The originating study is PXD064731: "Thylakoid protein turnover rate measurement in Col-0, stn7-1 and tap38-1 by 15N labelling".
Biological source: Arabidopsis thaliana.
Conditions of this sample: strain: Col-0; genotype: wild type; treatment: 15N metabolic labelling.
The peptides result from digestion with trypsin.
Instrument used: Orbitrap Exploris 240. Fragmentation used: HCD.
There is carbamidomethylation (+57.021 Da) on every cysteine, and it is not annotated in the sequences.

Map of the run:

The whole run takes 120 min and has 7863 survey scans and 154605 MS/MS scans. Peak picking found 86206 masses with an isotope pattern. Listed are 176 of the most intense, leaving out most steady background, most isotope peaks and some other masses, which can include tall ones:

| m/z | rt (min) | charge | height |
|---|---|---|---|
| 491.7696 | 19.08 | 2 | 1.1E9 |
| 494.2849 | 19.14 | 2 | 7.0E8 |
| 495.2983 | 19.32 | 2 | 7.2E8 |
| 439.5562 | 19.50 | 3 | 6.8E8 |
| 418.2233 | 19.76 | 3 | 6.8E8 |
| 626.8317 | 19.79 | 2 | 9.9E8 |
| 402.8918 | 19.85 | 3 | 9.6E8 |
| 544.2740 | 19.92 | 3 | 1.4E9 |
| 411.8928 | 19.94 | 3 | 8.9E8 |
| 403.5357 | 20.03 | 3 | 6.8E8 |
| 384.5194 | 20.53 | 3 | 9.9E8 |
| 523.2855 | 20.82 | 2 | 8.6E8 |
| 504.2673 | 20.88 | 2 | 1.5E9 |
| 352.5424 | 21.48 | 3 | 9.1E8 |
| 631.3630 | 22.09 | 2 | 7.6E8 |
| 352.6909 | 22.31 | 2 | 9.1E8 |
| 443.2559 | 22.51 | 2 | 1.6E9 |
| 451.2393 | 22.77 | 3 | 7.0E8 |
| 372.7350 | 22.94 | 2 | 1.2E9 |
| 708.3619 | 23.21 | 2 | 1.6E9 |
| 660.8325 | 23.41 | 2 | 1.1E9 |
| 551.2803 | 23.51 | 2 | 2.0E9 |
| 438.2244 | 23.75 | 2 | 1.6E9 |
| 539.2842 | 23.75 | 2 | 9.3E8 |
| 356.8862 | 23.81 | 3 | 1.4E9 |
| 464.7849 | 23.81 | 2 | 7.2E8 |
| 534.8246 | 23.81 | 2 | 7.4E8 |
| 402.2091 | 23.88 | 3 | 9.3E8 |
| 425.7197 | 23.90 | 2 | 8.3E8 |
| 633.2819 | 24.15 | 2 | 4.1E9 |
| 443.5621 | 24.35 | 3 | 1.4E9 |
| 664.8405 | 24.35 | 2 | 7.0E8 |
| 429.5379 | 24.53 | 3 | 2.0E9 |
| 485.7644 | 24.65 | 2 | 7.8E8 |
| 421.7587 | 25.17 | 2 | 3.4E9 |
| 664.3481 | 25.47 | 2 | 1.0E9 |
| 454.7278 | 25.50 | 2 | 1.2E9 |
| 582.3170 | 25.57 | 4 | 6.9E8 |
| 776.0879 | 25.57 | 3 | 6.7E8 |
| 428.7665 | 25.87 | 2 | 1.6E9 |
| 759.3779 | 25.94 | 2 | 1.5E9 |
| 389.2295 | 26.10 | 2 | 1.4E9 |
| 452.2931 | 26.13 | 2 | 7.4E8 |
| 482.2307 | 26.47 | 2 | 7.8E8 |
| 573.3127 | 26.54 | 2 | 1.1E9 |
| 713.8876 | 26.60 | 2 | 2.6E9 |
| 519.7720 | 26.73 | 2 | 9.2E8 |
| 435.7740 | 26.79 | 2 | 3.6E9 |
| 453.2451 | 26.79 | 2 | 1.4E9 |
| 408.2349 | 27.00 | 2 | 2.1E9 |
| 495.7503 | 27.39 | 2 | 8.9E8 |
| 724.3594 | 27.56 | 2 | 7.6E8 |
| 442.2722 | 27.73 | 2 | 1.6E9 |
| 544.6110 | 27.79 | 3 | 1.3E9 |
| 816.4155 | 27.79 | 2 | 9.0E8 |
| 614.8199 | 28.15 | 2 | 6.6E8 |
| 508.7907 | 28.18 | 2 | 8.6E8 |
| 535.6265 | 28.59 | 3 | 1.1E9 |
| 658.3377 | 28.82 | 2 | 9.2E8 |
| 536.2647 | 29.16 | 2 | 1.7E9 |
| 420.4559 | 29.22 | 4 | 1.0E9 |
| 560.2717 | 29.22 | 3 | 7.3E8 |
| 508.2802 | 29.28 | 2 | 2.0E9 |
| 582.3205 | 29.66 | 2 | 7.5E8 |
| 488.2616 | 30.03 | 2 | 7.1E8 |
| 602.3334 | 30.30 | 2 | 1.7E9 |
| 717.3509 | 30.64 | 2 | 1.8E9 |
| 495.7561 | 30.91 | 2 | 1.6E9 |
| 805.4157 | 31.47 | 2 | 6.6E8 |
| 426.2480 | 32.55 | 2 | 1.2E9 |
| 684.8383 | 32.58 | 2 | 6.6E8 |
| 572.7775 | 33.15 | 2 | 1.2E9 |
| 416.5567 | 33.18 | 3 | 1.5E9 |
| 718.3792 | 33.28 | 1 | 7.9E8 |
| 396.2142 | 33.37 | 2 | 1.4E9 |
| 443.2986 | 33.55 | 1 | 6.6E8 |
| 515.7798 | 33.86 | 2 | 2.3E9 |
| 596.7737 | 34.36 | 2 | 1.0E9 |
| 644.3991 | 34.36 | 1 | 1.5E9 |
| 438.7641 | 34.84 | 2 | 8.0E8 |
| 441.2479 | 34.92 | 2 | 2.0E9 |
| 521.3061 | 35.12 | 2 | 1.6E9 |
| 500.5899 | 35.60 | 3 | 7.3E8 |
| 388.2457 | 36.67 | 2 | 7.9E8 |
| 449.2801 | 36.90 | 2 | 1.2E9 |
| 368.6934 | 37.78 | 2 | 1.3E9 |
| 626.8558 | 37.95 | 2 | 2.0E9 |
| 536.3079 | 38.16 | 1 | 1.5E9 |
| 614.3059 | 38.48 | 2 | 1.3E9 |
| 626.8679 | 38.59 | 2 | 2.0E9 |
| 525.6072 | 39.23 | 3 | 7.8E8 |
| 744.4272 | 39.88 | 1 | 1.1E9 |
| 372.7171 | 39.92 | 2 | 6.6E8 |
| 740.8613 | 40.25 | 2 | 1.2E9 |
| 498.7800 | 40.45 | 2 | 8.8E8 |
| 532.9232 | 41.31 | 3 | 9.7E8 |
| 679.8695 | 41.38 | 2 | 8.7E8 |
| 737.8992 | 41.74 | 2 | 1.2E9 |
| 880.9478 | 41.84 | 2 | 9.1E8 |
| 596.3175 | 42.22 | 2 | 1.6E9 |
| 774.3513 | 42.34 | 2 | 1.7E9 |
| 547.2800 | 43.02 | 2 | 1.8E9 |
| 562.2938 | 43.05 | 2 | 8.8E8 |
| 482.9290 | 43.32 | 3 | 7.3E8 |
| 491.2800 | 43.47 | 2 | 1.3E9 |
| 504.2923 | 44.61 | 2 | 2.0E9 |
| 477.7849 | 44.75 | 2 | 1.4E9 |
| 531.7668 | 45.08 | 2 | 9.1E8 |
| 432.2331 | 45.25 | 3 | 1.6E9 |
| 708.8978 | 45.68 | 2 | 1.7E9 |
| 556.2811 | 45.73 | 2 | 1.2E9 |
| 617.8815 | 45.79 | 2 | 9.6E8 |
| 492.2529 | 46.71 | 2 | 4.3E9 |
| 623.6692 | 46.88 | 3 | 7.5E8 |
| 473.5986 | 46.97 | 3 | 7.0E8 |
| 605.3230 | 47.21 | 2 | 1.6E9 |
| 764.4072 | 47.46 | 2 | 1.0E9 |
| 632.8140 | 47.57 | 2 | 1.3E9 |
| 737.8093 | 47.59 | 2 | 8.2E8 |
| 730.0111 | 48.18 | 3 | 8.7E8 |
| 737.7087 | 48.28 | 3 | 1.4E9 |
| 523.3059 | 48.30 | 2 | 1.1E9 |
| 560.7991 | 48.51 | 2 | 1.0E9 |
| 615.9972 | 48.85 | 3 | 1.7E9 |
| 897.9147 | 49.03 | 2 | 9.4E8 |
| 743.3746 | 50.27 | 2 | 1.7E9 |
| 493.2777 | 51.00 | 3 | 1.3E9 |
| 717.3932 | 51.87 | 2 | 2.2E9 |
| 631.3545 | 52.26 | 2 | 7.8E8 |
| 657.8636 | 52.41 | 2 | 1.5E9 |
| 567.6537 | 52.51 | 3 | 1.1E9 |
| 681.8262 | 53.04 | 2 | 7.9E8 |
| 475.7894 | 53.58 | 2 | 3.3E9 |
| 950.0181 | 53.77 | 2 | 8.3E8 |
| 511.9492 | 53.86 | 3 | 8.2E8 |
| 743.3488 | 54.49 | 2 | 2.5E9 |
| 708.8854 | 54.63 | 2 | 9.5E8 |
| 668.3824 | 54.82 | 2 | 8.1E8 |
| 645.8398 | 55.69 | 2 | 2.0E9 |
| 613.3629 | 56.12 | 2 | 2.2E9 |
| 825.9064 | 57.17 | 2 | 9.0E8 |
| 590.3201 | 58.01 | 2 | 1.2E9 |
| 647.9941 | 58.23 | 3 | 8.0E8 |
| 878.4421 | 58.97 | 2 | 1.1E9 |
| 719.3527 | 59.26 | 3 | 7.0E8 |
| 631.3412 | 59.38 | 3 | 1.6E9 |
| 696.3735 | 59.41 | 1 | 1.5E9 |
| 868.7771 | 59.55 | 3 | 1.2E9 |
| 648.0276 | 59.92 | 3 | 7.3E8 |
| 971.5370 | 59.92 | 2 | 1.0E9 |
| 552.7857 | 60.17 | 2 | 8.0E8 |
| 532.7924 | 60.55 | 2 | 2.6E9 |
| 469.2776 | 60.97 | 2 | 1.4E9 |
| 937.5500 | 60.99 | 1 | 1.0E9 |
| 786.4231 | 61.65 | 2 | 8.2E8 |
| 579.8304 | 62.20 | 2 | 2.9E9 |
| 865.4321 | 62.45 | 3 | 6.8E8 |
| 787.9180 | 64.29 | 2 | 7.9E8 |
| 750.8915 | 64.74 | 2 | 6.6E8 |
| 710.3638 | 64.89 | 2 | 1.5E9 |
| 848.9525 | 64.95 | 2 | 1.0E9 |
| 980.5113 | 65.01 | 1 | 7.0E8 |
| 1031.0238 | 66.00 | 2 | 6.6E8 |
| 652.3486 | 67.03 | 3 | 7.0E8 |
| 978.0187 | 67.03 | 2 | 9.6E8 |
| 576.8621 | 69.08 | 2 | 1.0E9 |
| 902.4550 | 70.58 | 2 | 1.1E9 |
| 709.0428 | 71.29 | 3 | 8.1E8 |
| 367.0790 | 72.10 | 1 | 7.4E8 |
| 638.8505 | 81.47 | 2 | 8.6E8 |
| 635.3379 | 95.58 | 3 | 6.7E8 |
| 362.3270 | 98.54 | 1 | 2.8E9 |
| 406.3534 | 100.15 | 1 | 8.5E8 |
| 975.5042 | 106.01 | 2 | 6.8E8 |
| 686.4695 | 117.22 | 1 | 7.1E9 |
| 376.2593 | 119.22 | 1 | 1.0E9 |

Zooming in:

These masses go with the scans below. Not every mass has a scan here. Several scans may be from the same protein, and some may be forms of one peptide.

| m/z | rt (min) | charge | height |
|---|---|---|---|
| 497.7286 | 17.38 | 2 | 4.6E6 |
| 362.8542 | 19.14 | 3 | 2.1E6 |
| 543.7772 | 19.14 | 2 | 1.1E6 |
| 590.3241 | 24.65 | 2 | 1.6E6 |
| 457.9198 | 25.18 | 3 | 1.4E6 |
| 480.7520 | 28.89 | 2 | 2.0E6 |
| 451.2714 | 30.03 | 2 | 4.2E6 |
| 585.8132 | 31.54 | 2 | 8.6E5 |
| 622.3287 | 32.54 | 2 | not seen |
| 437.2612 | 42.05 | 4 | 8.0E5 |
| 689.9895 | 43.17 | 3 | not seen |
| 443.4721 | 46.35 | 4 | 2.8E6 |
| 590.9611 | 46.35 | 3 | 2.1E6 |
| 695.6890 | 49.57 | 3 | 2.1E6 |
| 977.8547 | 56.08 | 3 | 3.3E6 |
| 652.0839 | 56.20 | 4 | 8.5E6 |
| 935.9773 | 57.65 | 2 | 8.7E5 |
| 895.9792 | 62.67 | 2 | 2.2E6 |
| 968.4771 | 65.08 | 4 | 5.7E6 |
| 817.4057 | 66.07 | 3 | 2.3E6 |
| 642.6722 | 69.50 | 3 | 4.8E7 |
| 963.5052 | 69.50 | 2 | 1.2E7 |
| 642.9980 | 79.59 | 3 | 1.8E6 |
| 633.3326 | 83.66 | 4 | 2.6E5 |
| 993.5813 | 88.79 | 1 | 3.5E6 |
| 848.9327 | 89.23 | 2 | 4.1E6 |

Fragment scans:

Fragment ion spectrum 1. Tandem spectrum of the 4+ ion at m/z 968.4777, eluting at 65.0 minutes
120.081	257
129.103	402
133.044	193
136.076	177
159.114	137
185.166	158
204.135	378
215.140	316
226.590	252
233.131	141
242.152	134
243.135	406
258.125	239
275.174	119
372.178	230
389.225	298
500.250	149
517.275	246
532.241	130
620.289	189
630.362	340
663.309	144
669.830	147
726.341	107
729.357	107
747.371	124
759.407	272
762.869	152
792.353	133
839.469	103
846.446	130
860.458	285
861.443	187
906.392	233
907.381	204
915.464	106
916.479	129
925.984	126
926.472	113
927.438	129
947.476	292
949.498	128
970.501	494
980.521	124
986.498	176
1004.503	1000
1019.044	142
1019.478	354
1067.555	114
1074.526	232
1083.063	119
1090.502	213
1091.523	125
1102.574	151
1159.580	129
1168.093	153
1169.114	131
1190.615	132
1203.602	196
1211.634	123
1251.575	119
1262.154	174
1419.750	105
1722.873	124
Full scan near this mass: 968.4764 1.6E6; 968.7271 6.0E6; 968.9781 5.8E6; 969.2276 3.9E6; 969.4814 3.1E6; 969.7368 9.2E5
Suggested sequence: LEEAGYENIACVTSGLQSVKPGTFESVGSTELQNAGK
Match probability: 90%
From: Rhodanese-like domain-containing protein 9, chloroplastic (STR9, O48529)
Fragment ions: 120.081 is immonium F; 129.103 is y(1)-H2O; 133.044 is immonium C(cam); 136.076 is immonium Y; 204.135 is y(2); 215.140 is a(2); 242.152 is int LQ; 243.135 is b(2); 275.174 is y(3); 372.178 is b(3); 389.225 is y(4); 500.250 is y(5)-NH3; 517.275 is y(5); 532.241 is int PGTFE; 630.362 is y(6); 663.309 is b(6); 759.407 is y(7); 792.353 is b(7); 860.458 is y(8); 861.443 is y(17)(2+); 906.392 is b(8); 916.479 is y(18)-H2O(2+); 947.476 is y(9); 986.498 is y(10)-H2O; 1004.503 is y(10); 1019.478 is b(9); 1090.502 is b(10); 1190.615 is y(12)

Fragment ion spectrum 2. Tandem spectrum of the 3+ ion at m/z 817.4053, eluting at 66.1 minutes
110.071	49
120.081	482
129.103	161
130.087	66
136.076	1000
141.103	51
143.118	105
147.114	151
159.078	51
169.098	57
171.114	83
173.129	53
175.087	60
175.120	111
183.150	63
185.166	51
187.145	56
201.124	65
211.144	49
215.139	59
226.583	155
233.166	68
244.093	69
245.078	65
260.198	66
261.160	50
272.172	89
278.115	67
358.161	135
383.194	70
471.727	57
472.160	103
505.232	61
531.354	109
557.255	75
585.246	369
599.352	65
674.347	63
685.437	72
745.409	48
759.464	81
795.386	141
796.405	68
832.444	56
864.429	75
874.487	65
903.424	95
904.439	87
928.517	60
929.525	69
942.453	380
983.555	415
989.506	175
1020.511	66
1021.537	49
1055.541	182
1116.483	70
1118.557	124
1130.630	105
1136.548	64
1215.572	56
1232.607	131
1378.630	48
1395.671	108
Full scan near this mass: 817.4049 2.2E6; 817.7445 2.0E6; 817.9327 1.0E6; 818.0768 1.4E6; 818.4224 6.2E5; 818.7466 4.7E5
Suggested sequence: SCSHIPLFIYNEDN(deam)DIGTIIK
Match probability: 99%
From: Rhodanese-like domain-containing protein 9, chloroplastic (STR9, O48529)
Fragment ions: 110.071 is immonium H; 120.081 is immonium F; 129.103 is y(1)-H2O; 130.087 is y(1)-NH3; 136.076 is immonium Y; 143.118 is int IG-CO; 147.114 is y(1); 159.078 is int GT; 171.114 is int IG; 183.150 is int IP-CO; 187.145 is y(3)(2+); 211.144 is int IP; 215.139 is int TI; 233.166 is int LF-CO; 244.093 is int NE; 245.078 is int ED; 260.198 is y(2); 261.160 is int LF; 278.115 is int YN; 471.727 is b(8)(2+); 472.160 is b(4); 531.354 is y(5); 557.255 is a(5); 585.246 is b(5); 759.464 is y(7); 795.386 is b(7); 874.487 is y(8); 942.453 is b(8); 989.506 is y(9); 1055.541 is b(9); 1118.557 is y(10); 1215.572 is y(11)-NH3; 1232.607 is y(11); 1378.630 is y(12)-NH3; 1395.671 is y(12)

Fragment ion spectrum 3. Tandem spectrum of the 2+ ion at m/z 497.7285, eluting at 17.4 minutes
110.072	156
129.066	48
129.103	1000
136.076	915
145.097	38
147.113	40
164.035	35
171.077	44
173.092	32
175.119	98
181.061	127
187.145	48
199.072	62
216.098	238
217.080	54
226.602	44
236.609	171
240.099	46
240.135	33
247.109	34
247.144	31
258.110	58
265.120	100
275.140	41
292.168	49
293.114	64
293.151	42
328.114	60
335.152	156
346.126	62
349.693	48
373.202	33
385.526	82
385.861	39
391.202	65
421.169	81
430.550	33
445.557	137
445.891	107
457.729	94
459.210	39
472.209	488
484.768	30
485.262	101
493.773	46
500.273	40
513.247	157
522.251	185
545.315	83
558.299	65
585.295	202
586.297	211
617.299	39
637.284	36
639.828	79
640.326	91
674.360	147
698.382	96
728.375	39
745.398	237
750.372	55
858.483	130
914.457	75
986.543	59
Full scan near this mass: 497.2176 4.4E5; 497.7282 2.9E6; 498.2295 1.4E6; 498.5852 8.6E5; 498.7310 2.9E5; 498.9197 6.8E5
Suggested sequence: KELECCR
Match probability: 40%
From: Kinesin motor domain-containing protein (AXX17_At3g09960, A0A178VBG5), if the peptide is right
Fragment ions: 175.119 is y(1); 240.135 is b(2)-H2O; 335.152 is y(2); 500.273 is b(4)
Likely also present: SQYEQLAEQNRK/3 at m/z 498.59, with 147.113 is y(1); 216.098 is b(2); 545.315 is y(4); 674.360 is y(5); 745.398 is y(6); 858.483 is y(7); 986.543 is y(8)

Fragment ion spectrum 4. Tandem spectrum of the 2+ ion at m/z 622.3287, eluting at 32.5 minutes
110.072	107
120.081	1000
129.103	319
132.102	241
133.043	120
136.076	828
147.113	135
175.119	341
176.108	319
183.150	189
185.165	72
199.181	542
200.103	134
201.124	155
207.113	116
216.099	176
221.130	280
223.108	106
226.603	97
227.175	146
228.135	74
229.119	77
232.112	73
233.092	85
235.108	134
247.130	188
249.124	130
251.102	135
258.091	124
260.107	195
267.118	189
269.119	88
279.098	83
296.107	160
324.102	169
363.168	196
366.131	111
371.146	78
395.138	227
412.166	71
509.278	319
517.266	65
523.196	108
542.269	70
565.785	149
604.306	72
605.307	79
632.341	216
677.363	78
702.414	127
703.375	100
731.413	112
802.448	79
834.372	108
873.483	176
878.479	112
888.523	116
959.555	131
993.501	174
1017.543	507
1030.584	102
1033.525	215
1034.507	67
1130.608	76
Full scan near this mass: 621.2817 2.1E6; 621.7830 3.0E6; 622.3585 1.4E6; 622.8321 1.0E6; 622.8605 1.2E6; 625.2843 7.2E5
Suggested sequence: IPCAVVSNLDR
Match probability: 90%
From: Haloacid dehalogenase-like hydrolase (HAD) superfamily protein (Q8LBE2)
Fragment ions: 133.043 is immonium C(cam); 175.119 is y(1); 183.150 is a(2); 517.266 is y(4); 565.785 is y(10)(2+); 604.306 is y(5); 703.375 is y(6); 802.448 is y(7); 873.483 is y(8); 1033.525 is y(9)

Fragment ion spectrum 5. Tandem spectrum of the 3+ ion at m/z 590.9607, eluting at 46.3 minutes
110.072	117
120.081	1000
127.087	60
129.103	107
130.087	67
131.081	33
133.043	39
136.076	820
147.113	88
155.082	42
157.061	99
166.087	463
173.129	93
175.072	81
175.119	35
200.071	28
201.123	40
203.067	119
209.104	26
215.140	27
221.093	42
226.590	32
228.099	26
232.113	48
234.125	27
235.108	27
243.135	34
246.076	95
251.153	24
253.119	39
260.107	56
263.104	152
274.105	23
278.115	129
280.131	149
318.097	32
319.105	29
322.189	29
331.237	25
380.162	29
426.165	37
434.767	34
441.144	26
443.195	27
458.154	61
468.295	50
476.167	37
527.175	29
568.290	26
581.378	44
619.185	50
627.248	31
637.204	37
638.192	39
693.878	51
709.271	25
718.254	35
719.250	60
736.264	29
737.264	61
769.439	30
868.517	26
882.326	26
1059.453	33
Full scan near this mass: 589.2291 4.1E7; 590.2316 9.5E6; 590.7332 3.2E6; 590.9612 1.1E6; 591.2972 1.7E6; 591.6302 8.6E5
Suggested sequence: GPYHLFDGDGMLHAIK
Match probability: 99%
From: Probable carotenoid cleavage dioxygenase 4, chloroplastic (CCD4, O49675)
Fragment ions: 110.072 is immonium H; 120.081 is immonium F; 127.087 is a(2); 129.103 is y(1)-H2O; 130.087 is y(1)-NH3; 136.076 is immonium Y; 147.113 is y(1); 155.082 is b(2); 209.104 is int HA; 235.108 is int FD-CO; 251.153 is int HL; 263.104 is int FD; 322.189 is int LHA; 331.237 is y(3); 468.295 is y(4); 568.290 is b(5); 581.378 is y(5); 769.439 is y(7); 1059.453 is b(10)

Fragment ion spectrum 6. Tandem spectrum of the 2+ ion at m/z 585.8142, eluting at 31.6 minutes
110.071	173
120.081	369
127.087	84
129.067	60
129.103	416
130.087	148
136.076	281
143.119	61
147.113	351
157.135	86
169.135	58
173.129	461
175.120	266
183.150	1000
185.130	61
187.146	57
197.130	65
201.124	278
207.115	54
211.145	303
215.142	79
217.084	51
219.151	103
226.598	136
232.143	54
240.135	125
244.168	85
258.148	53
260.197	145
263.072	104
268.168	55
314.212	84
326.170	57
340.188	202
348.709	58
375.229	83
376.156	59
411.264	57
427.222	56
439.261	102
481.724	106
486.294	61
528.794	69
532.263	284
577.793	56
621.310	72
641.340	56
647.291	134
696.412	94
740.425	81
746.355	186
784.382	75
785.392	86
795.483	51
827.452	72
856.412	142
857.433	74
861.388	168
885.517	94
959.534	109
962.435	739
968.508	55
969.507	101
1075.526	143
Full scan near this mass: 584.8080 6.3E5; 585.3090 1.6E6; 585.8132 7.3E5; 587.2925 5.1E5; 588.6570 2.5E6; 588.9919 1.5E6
Suggested sequence: M(ox)DLVHALVEK
Match probability: 70%
From: Probable carotenoid cleavage dioxygenase 4, chloroplastic (CCD4, O49675), if the peptide is right
Fragment ions: 110.071 is immonium H; 129.103 is y(1)-H2O; 130.087 is y(1)-NH3; 147.113 is y(1); 258.148 is y(2)-H2O; 263.072 is b(2); 348.709 is y(6)(2+); 375.229 is y(3); 376.156 is b(3); 696.412 is y(6); 795.483 is y(7)

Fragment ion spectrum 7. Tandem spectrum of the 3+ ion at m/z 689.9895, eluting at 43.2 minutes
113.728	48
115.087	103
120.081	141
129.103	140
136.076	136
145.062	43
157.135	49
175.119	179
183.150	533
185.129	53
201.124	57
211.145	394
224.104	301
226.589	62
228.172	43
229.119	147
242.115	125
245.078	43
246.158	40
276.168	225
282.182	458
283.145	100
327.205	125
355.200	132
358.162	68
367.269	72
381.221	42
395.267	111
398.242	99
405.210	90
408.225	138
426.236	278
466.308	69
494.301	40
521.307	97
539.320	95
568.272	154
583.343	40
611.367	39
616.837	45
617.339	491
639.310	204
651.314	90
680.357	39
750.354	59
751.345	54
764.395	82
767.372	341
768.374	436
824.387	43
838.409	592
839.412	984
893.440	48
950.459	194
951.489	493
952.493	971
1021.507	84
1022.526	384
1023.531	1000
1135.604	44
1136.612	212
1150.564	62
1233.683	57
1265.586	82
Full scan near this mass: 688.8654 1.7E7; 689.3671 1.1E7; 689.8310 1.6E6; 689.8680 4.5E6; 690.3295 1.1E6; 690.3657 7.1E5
Suggested sequence: YFQAVVSEEDGMESIAHR
Match probability: 60%
From: Haloacid dehalogenase-like hydrolase (HAD) superfamily protein (Q8LBE2), if the peptide is right
Fragment ions: 120.081 is immonium F; 136.076 is immonium Y; 175.119 is y(1); 283.145 is a(2)
Likely also present: GSPLALAQAYETR/2 at m/z 688.87, with 145.062 is b(2); 242.115 is b(3); 276.168 is y(2); 355.200 is b(4); 405.210 is y(3); 426.236 is b(5); 539.320 is b(6); 568.272 is y(4); 639.310 is y(5); 767.372 is y(6); 838.409 is y(7); 951.489 is y(8); 1022.526 is y(9); 1135.604 is y(10)

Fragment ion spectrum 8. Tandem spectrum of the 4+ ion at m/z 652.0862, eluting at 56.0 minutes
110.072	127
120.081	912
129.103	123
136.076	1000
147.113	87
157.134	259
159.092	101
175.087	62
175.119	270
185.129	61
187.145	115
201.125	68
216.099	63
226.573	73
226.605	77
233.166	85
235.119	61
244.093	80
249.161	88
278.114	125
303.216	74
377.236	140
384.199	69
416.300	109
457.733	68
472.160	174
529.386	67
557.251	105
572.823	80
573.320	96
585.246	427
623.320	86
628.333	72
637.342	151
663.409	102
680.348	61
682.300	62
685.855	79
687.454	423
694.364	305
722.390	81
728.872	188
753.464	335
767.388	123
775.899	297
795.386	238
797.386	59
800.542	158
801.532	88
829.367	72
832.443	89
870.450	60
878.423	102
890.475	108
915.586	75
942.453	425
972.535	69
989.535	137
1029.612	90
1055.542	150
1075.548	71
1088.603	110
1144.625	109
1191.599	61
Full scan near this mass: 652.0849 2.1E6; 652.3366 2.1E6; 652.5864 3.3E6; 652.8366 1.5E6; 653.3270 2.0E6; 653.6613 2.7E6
Against scan 2, the neutral mass is about 155.12 Da heavier. The peaks in common include that scan's b(4), b(5), b(7), b(8) and b(9). Shifted by that mass: scan 2's y(8) to 1029.612 (y(9) here), y(9) to 1144.625 (y(10) here).
Suggested sequence: SCSHIPLFIYNEDNDIGTIIKR
Match probability: 99%
From: Rhodanese-like domain-containing protein 9, chloroplastic (STR9, O48529)
Fragment ions: 110.072 is immonium H; 120.081 is immonium F; 136.076 is immonium Y; 175.119 is y(1); 216.099 is int NE-CO; 244.093 is int NE; 278.114 is int YN; 303.216 is y(2); 416.300 is y(3); 472.160 is b(4); 529.386 is y(4); 557.251 is a(5); 572.823 is y(10)(2+); 573.320 is y(10)(2+) iso1; 585.246 is b(5); 628.333 is y(11)-H2O(2+); 637.342 is y(11)(2+); 682.300 is b(6); 685.855 is y(12)-NH3(2+); 687.454 is y(6); 694.364 is y(12)(2+); 767.388 is y(13)-NH3(2+); 775.899 is y(13)(2+); 795.386 is b(7); 800.542 is y(7); 832.443 is y(14)(2+); 942.453 is b(8); 1029.612 is y(9); 1055.542 is b(9); 1144.625 is y(10)

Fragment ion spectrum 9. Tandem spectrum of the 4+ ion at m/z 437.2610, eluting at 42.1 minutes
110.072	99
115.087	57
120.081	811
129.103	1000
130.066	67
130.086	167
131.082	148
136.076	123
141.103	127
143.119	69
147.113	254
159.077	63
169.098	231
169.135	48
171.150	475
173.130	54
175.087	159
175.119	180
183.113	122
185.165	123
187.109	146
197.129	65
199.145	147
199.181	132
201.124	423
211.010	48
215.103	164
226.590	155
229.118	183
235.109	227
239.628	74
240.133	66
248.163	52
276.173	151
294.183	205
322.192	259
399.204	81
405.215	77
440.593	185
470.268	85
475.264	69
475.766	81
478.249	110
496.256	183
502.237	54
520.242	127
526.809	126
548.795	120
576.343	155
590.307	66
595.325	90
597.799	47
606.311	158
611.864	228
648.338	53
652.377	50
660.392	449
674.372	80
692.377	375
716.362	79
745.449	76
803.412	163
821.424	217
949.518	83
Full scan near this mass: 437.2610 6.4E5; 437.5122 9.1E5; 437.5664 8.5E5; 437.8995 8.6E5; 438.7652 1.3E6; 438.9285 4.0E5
Suggested sequence: VVEVPAVIHLNRPFR
Match probability: 99%
From: Trafficking protein particle complex subunit 13 (AN1_LOCUS11328, A0A654F2Y3)
Fragment ions: 110.072 is immonium H; 120.081 is immonium F; 171.150 is a(2); 175.119 is y(1); 199.145 is b(2); 322.192 is y(2); 440.593 is y(11)(3+); 470.268 is y(7)(2+); 526.809 is y(8)(2+); 576.343 is y(9)(2+); 611.864 is y(10)(2+); 660.392 is y(11)(2+)

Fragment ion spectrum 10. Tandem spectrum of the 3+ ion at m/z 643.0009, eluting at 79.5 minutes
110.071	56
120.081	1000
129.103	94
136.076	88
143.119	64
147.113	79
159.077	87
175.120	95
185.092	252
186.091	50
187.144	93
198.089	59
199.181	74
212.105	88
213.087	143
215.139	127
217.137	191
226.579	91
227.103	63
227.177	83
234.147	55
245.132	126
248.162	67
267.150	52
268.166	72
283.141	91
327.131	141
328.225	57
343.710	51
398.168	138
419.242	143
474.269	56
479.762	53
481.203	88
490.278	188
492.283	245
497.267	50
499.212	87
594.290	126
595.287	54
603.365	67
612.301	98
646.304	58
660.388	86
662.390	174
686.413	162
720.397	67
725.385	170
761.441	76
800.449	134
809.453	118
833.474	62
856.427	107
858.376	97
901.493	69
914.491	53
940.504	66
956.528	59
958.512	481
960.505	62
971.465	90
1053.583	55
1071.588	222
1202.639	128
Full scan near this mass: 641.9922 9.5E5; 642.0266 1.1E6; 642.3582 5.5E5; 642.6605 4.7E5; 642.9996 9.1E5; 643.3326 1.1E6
Suggested sequence: TVHNN(deam)FSGLFFGLPFTK
Match probability: 45%
Runners-up: TVHN(deam)NFSGLFFGLPFTK (40%)
From: Rhodanese-like domain-containing protein 9, chloroplastic (STR9, O48529)
Fragment ions (best match): 110.071 is immonium H; 120.081 is immonium F; 129.103 is y(1)-H2O; 147.113 is y(1); 248.162 is y(2); 268.166 is int GLP; 474.269 is y(4)-H2O; 492.283 is y(4); 662.390 is y(6); 809.453 is y(7); 858.376 is b(8); 956.528 is y(8); 971.465 is b(9)

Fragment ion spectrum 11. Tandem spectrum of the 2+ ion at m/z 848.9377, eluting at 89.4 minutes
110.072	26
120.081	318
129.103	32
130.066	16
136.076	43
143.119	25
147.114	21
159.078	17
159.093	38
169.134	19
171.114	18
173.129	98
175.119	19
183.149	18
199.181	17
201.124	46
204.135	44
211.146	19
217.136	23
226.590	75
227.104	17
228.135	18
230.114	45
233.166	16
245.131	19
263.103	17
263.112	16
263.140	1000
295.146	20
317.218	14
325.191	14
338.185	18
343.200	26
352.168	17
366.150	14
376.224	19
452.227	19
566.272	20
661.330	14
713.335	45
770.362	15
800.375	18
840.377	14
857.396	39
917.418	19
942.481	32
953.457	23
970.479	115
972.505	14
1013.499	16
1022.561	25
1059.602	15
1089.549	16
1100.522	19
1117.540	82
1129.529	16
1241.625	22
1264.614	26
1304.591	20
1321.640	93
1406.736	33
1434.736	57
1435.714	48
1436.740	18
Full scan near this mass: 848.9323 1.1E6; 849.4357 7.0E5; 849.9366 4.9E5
Suggested sequence: TVHNNFSGLFFGLPF
Match probability: 99%
From: Rhodanese-like domain-containing protein 9, chloroplastic (STR9, O48529)
Fragment ions: 110.072 is immonium H; 120.081 is immonium F; 143.119 is int GL-CO; 171.114 is int GL; 173.129 is a(2); 183.149 is int LP-CO; 201.124 is b(2); 211.146 is int LP; 245.131 is y(2)-H2O; 263.140 is y(2); 295.146 is int FF; 338.185 is b(3); 352.168 is int FFG; 376.224 is y(3); 452.227 is b(4); 566.272 is b(5); 661.330 is b(12)(2+); 713.335 is b(6); 800.375 is b(7); 840.377 is b(8)-NH3; 857.396 is b(8); 942.481 is a(9); 953.457 is b(9)-NH3; 970.479 is b(9); 1089.549 is a(10); 1100.522 is b(10)-NH3; 1117.540 is b(10); 1264.614 is b(11); 1321.640 is b(12); 1406.736 is a(13); 1434.736 is b(13)

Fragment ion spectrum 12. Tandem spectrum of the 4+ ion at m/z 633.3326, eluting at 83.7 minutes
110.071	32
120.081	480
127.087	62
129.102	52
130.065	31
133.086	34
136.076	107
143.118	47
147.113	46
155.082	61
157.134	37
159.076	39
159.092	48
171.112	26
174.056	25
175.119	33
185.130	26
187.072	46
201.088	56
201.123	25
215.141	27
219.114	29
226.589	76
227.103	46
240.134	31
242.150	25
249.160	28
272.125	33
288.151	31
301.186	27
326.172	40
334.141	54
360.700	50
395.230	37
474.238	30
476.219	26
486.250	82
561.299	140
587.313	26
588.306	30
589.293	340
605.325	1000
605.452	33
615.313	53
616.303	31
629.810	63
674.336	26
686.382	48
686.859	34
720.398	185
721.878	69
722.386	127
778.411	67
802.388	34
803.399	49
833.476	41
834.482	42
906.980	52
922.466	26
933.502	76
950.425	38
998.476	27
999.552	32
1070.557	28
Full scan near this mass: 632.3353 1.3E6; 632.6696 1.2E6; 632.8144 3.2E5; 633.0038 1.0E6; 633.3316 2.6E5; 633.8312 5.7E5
Suggested sequence: DAFAEALGSLLALGMHPEAHVQPR
Match probability: 90%
From: Protein SWEETIE (SWEETIE, F4HRS2)
Fragment ions: 110.071 is immonium H; 120.081 is immonium F; 159.076 is a(2); 175.119 is y(1); 187.072 is b(2); 242.150 is int ALG; 272.125 is int AEA; 334.141 is b(3); 629.810 is y(11)(2+); 721.878 is y(13)(2+); 778.411 is y(14)(2+); 906.980 is y(17)(2+); 933.502 is y(8); 1070.557 is y(9)
Likely also present: WAM(ox)LGVAGM(ox)LLPEVFTK/3 at m/z 632.33, with 147.113 is y(1); 395.230 is y(3); 674.336 is b(6); 720.398 is y(6); 802.388 is b(8); 833.476 is y(7)

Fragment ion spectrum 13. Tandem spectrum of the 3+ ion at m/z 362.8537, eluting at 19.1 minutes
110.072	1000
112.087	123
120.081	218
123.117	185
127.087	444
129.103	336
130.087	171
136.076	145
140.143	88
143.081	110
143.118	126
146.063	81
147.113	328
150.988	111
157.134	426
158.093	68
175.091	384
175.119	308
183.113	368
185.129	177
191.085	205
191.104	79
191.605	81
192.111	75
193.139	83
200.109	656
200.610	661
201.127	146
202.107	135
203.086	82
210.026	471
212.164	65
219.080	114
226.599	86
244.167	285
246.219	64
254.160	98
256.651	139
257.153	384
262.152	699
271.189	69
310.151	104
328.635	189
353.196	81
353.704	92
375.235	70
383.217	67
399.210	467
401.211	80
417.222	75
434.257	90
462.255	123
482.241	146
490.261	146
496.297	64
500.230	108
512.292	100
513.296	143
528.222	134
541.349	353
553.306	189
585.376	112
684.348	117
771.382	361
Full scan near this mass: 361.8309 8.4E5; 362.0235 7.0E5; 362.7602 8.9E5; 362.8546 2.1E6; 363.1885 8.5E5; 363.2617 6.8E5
Suggested sequence: LAMSMTAHPK
Match probability: 99%
From: Probable carotenoid cleavage dioxygenase 4, chloroplastic (CCD4, O49675)
Fragment ions: 110.072 is immonium H; 129.103 is y(1)-H2O; 130.087 is y(1)-NH3; 147.113 is y(1); 157.134 is a(2); 185.129 is b(2); 244.167 is y(2); 310.151 is int TAH; 553.306 is y(5); 684.348 is y(6); 771.382 is y(7)

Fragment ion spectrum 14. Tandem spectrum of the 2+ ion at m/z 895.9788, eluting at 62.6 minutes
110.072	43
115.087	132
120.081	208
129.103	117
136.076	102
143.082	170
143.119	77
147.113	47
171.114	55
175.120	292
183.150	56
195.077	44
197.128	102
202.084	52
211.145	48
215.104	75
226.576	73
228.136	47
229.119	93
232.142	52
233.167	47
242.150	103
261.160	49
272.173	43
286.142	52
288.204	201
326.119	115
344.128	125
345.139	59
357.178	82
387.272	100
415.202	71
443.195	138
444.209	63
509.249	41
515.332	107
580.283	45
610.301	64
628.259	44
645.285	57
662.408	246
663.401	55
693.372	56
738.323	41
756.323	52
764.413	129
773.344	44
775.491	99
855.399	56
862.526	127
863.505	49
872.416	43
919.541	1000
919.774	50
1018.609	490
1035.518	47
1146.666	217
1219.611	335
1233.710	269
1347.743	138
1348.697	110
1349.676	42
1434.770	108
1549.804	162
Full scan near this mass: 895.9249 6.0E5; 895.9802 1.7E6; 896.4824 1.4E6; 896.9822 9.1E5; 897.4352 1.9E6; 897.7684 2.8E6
Suggested sequence: AAVDSNSQVGSIFQVLR
Match probability: 99%
From: V-type proton ATPase subunit a3 (VHA-a3, Q8W4S4) (or a close relative)
Fragment ions: 115.087 is a(2); 120.081 is immonium F; 143.082 is b(2); 143.119 is int AV-CO; 171.114 is int AV; 175.120 is y(1); 202.084 is int SN; 215.104 is int VD; 228.136 is int QV; 233.167 is int IF-CO; 242.150 is b(3); 261.160 is int IF; 286.142 is int AVD; 288.204 is y(2); 357.178 is b(4); 387.272 is y(3); 444.209 is b(5); 515.332 is y(4); 628.259 is b(7)-NH3; 645.285 is b(7); 662.408 is y(5); 756.323 is b(8)-NH3; 773.344 is b(8); 775.491 is y(6); 855.399 is b(9)-NH3; 862.526 is y(7); 872.416 is b(9); 919.541 is y(8); 1018.609 is y(9); 1146.666 is y(10); 1233.710 is y(11); 1347.743 is y(12); 1434.770 is y(13); 1549.804 is y(14)

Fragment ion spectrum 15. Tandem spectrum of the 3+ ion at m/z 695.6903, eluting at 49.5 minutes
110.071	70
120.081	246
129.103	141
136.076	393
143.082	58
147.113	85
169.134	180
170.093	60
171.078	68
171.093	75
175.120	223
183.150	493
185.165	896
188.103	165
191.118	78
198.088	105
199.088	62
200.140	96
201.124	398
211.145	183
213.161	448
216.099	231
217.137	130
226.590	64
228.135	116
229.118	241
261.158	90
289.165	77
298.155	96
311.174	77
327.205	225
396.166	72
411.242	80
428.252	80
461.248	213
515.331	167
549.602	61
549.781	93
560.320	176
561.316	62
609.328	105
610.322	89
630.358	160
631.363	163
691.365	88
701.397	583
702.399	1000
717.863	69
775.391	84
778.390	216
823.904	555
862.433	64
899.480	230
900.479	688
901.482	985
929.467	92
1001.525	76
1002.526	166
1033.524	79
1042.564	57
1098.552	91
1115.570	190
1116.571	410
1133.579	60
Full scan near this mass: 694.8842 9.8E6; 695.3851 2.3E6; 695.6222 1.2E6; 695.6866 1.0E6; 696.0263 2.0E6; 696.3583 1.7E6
Suggested sequence: VEPLPDGSGHFFNLSVQNK
Match probability: 90%
From: Single-stranded DNA-binding protein WHY1, chloroplastic (WHY1, Q9M9S3)
Fragment ions: 110.071 is immonium H; 120.081 is immonium F; 129.103 is y(1)-H2O; 147.113 is y(1); 201.124 is a(2); 229.118 is b(2); 261.158 is y(2); 717.863 is y(13)(2+); 823.904 is y(15)(2+)

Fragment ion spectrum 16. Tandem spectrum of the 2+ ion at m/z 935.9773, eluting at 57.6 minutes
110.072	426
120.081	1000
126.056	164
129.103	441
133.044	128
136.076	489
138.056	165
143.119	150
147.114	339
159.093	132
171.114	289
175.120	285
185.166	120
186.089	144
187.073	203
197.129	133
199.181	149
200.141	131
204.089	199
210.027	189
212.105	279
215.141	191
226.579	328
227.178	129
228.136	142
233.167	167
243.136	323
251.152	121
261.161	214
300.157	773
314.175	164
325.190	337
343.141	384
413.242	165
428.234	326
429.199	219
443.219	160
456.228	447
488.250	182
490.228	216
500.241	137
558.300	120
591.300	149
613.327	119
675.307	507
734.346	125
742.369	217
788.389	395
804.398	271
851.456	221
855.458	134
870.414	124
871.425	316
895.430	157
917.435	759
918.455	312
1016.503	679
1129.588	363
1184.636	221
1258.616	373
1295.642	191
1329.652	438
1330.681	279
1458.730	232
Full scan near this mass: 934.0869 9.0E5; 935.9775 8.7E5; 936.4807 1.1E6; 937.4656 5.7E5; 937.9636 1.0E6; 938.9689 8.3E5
Suggested sequence: LGELEAELVEINANNDK
Match probability: 99%
From: V-type proton ATPase subunit a3 (VHA-a3, Q8W4S4)
Fragment ions: 129.103 is y(1)-H2O; 143.119 is a(2); 147.114 is y(1); 171.114 is b(2); 300.157 is b(3); 314.175 is int LEA; 413.242 is b(4); 429.199 is int GELE; 443.219 is int ELEA; 490.228 is y(4); 500.241 is y(9)-NH3(2+); 613.327 is b(6); 675.307 is y(6); 742.369 is b(7); 788.389 is y(7); 855.458 is b(8); 870.414 is y(16)-H2O(2+); 917.435 is y(8); 1016.503 is y(9); 1129.588 is y(10); 1258.616 is y(11); 1329.652 is y(12); 1458.730 is y(13)

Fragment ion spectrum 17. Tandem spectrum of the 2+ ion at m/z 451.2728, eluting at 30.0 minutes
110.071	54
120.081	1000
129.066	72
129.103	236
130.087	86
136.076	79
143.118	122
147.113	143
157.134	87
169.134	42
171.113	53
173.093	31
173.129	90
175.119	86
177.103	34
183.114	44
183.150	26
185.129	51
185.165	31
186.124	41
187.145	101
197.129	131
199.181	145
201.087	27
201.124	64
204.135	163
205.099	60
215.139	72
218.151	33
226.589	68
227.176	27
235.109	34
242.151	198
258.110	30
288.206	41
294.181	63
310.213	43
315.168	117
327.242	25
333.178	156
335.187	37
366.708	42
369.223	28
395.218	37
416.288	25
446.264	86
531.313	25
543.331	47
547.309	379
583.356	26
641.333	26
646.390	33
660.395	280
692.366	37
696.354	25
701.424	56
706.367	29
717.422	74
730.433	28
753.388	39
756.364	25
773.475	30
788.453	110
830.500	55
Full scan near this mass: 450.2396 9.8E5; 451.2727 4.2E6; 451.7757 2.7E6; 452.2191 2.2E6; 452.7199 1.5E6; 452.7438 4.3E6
Suggested sequence: AGLITIQ(deam)GK
Match probability: 99%
From: Rhodanese-like domain-containing protein 9, chloroplastic (STR9, O48529)
Fragment ions: 129.066 is b(2); 129.103 is y(1)-H2O; 130.087 is y(1)-NH3; 147.113 is y(1); 186.124 is y(2)-H2O; 204.135 is y(2); 242.151 is b(3); 315.168 is y(3)-H2O; 333.178 is y(3); 446.264 is y(4); 547.309 is y(5); 660.395 is y(6); 773.475 is y(7); 830.500 is y(8)

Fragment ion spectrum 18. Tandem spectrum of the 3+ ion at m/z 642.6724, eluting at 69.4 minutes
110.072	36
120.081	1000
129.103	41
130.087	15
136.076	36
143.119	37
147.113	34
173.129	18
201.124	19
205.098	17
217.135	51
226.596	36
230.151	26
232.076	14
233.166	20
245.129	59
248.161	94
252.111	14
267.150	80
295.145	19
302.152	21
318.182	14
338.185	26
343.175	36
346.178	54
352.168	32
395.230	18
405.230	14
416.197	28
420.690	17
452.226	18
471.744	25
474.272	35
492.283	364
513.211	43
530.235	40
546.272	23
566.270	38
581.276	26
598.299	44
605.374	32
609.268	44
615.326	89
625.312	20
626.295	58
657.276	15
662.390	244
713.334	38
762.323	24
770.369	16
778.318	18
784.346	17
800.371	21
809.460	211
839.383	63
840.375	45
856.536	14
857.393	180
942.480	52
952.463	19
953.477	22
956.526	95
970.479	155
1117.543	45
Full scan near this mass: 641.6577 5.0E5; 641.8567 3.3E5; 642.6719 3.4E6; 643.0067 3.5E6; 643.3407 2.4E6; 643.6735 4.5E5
Compared with scan 11, the neutral mass is about 229.13 Da heavier. Recurring here: that scan's b(3), b(4), b(5), b(6), b(7), b(8), b(9) and b(10). Shifted by that mass: that scan's y(2) to 492.283 (y(4) here).
Suggested sequence: TVHNNFSGLFFGLPFTK
Match probability: 99%
From: Rhodanese-like domain-containing protein 9, chloroplastic (STR9, O48529)
Fragment ions: 110.072 is immonium H; 120.081 is immonium F; 129.103 is y(1)-H2O; 130.087 is y(1)-NH3; 147.113 is y(1); 173.129 is a(2); 201.124 is b(2); 205.098 is int FG; 217.135 is int PF-CO; 230.151 is y(2)-H2O; 245.129 is int PF; 248.161 is y(2); 252.111 is int HN; 267.150 is int FF-CO; 295.145 is int FF; 318.182 is int GLF; 338.185 is b(3); 346.178 is int PFT; 352.168 is int FFG; 395.230 is y(3); 405.230 is y(7)(2+); 420.690 is b(8)-NH3(2+); 452.226 is b(4); 474.272 is y(4)-H2O; 492.283 is y(4); 566.270 is b(5); 605.374 is y(5); 662.390 is y(6); 713.334 is b(6); 800.371 is b(7); 809.460 is y(7); 839.383 is b(8)-H2O; 857.393 is b(8); 942.480 is a(9); 952.463 is b(9)-H2O; 956.526 is y(8); 970.479 is b(9); 1117.543 is b(10)

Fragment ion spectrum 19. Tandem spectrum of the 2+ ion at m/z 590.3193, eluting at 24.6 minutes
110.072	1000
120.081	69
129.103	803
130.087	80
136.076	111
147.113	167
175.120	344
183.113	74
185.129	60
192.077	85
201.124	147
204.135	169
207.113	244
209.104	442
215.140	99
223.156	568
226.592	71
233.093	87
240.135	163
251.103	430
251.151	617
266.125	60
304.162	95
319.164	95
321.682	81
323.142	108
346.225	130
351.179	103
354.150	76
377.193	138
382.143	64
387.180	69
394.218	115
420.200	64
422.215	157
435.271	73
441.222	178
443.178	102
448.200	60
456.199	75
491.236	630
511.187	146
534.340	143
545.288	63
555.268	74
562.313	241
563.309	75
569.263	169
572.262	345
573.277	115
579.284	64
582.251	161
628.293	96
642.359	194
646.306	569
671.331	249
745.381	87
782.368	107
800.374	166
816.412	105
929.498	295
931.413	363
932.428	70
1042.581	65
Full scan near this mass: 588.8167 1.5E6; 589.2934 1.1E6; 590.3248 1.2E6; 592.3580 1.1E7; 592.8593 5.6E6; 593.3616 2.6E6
Suggested sequence: HLLAVPTEDGK
Match probability: 90%
From: Ras-related protein RABA1b (RABA1B, Q39222)
Fragment ions: 110.072 is immonium H; 129.103 is y(1)-H2O; 130.087 is y(1)-NH3; 147.113 is y(1); 204.135 is y(2); 223.156 is a(2); 251.151 is b(2); 266.125 is y(5)-H2O(2+); 319.164 is y(3); 346.225 is b(3)-H2O; 435.271 is b(4); 443.178 is int PTED; 448.200 is y(4); 534.340 is b(5); 628.293 is y(6)-H2O; 646.306 is y(6); 745.381 is y(7); 816.412 is y(8); 929.498 is y(9); 1042.581 is y(10)

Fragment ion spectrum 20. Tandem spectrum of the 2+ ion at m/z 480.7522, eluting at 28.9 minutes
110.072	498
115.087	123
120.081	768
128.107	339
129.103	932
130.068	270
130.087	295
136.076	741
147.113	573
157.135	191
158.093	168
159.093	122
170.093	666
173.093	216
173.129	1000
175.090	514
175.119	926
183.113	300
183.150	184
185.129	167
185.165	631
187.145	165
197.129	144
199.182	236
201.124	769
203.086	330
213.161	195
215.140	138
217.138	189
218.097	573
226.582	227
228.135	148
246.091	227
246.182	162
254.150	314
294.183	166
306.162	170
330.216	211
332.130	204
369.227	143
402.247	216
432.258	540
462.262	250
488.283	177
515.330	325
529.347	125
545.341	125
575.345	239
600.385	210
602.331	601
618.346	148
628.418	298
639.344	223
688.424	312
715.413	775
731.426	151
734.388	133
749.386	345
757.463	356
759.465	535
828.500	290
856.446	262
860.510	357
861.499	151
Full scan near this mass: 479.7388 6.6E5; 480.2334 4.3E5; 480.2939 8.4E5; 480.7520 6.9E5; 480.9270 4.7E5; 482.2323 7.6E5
Suggested sequence: NMINALER
Match probability: 75%
From: Haloacid dehalogenase-like hydrolase (HAD) superfamily protein (Q8LBE2), if the peptide is right
Fragment ions: 158.093 is y(1)-NH3; 175.119 is y(1); 218.097 is a(2); 246.091 is b(2); 488.283 is y(4); 602.331 is y(5); 715.413 is y(6)

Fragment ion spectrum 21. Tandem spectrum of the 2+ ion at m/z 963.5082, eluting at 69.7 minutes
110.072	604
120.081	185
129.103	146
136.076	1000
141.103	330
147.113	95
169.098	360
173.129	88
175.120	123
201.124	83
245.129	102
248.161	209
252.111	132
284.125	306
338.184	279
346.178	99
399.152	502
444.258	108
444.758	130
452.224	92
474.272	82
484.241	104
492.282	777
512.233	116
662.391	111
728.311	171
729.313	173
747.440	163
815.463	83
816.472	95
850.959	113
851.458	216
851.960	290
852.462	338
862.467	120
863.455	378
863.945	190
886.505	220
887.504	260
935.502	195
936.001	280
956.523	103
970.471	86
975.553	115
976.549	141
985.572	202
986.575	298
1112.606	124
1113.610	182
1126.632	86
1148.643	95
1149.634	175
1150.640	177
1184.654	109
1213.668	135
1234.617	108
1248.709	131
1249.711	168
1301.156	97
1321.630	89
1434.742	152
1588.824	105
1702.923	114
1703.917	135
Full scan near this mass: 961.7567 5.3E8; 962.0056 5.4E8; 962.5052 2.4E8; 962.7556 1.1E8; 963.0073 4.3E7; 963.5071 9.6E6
Same neutral mass as scan 18, at another charge and at about the same time. Shared peaks include scan 18's b(3), b(4), b(9), y(1), y(2), y(4), y(6) and y(8).
Suggested sequence: TVHNNFSGLFFGLPFTK
Match probability: 99%
From: Rhodanese-like domain-containing protein 9, chloroplastic (STR9, O48529)
Fragment ions: 110.072 is immonium H; 120.081 is immonium F; 129.103 is y(1)-H2O; 147.113 is y(1); 173.129 is a(2); 201.124 is b(2); 248.161 is y(2); 338.184 is b(3); 346.178 is int PFT; 452.224 is b(4); 474.272 is y(4)-H2O; 492.282 is y(4); 662.391 is y(6); 863.455 is y(15)(2+); 956.523 is y(8); 970.471 is b(9); 1126.632 is y(10); 1213.668 is y(11); 1321.630 is b(12); 1588.824 is y(14)

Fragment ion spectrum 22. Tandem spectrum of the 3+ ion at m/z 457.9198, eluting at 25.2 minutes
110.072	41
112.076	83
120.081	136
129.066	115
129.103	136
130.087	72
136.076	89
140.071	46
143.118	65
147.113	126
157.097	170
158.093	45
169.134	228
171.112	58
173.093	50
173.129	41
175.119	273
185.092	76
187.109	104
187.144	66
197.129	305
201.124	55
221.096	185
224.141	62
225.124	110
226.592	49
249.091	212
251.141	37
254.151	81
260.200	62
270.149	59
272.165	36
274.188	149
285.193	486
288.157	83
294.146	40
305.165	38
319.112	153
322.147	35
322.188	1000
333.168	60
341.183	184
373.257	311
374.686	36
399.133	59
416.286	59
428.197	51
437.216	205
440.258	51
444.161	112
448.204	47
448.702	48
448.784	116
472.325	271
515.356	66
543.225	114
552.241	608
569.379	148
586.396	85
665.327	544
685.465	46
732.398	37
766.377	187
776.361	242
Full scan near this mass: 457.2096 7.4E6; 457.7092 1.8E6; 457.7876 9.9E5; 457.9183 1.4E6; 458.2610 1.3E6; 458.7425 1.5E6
Suggested sequence: IPCAVVSNLDRK
Match probability: 60%
From: Haloacid dehalogenase-like hydrolase (HAD) superfamily protein (Q8LBE2), if the peptide is right
Fragment ions: 129.103 is y(1)-H2O; 130.087 is y(1)-NH3; 147.113 is y(1); 732.398 is y(6)

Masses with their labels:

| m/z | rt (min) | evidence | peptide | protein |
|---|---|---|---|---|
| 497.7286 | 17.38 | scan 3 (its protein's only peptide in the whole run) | KELECCR (only a guess) | Kinesin motor domain-containing protein (A0A178VBG5), if the peptide is right (rests on one peptide) |
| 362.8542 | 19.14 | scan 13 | LAMSMTAHPK | CCD4 |
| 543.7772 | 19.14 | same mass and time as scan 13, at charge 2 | LAMSMTAHPK | CCD4 |
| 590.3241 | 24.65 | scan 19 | HLLAVPTEDGK | RABA1B |
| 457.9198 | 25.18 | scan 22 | IPCAVVSNLDRK (uncertain) | Haloacid dehalogenase-like hydrolase (HAD) superfamily protein (Q8LBE2), if the peptide is right |
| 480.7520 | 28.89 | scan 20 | NMINALER (uncertain) | Haloacid dehalogenase-like hydrolase (HAD) superfamily protein (Q8LBE2), if the peptide is right |
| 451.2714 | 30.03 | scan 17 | AGLITIQ(deam)GK | STR9 |
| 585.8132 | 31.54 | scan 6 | M(ox)DLVHALVEK (uncertain) | CCD4, if the peptide is right |
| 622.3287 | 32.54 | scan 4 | IPCAVVSNLDR | Haloacid dehalogenase-like hydrolase (HAD) superfamily protein (Q8LBE2) |
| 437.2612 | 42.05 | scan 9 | VVEVPAVIHLNRPFR | Trafficking protein particle complex subunit 13 (A0A654F2Y3) |
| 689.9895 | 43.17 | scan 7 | YFQAVVSEEDGMESIAHR (uncertain) | Haloacid dehalogenase-like hydrolase (HAD) superfamily protein (Q8LBE2), if the peptide is right |
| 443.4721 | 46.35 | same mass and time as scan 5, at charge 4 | GPYHLFDGDGMLHAIK | CCD4 |
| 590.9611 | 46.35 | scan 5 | GPYHLFDGDGMLHAIK | CCD4 |
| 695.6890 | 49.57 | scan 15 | VEPLPDGSGHFFNLSVQNK | WHY1 |
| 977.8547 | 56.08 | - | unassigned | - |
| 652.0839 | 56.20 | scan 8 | SCSHIPLFIYNEDNDIGTIIKR | STR9 |
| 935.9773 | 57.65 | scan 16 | LGELEAELVEINANNDK | VHA-a3 |
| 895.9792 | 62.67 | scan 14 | AAVDSNSQVGSIFQVLR | VHA-a3 (or a close relative) |
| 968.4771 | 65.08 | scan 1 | LEEAGYENIACVTSGLQSVKPGTFESVGSTELQNAGK | STR9 |
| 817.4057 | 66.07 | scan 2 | SCSHIPLFIYNEDN(deam)DIGTIIK | STR9 |
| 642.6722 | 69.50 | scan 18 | TVHNNFSGLFFGLPFTK | STR9 |
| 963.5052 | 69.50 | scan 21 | TVHNNFSGLFFGLPFTK | STR9 |
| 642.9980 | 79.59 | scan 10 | TVHNN(deam)FSGLFFGLPFTK (site uncertain) | STR9 |
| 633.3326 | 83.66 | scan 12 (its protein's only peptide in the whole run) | DAFAEALGSLLALGMHPEAHVQPR | SWEETIE (rests on one peptide) |
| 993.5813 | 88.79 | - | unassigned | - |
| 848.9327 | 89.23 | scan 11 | TVHNNFSGLFFGLPF | STR9 |

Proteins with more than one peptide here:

- Scans 1, 2, 8, 10, 11, 17, 18 and 21: 6 peptides of Rhodanese-like domain-containing protein 9, chloroplastic (STR9, O48529). These scans cover residues 84-122 and 158-203 of its 234 residues.
- Scans 5 and 13: 2 peptides of Probable carotenoid cleavage dioxygenase 4, chloroplastic (CCD4, O49675). These scans cover residues 155-170 and 280-289 of its 595 residues. Scan 6 may belong here too.
- Scans 14 and 16: 2 peptides of V-type proton ATPase subunit a3 (VHA-a3, Q8W4S4). These scans cover residues 110-126 and 363-379 of its 821 residues. 1 of the peptides could also come from a close relative.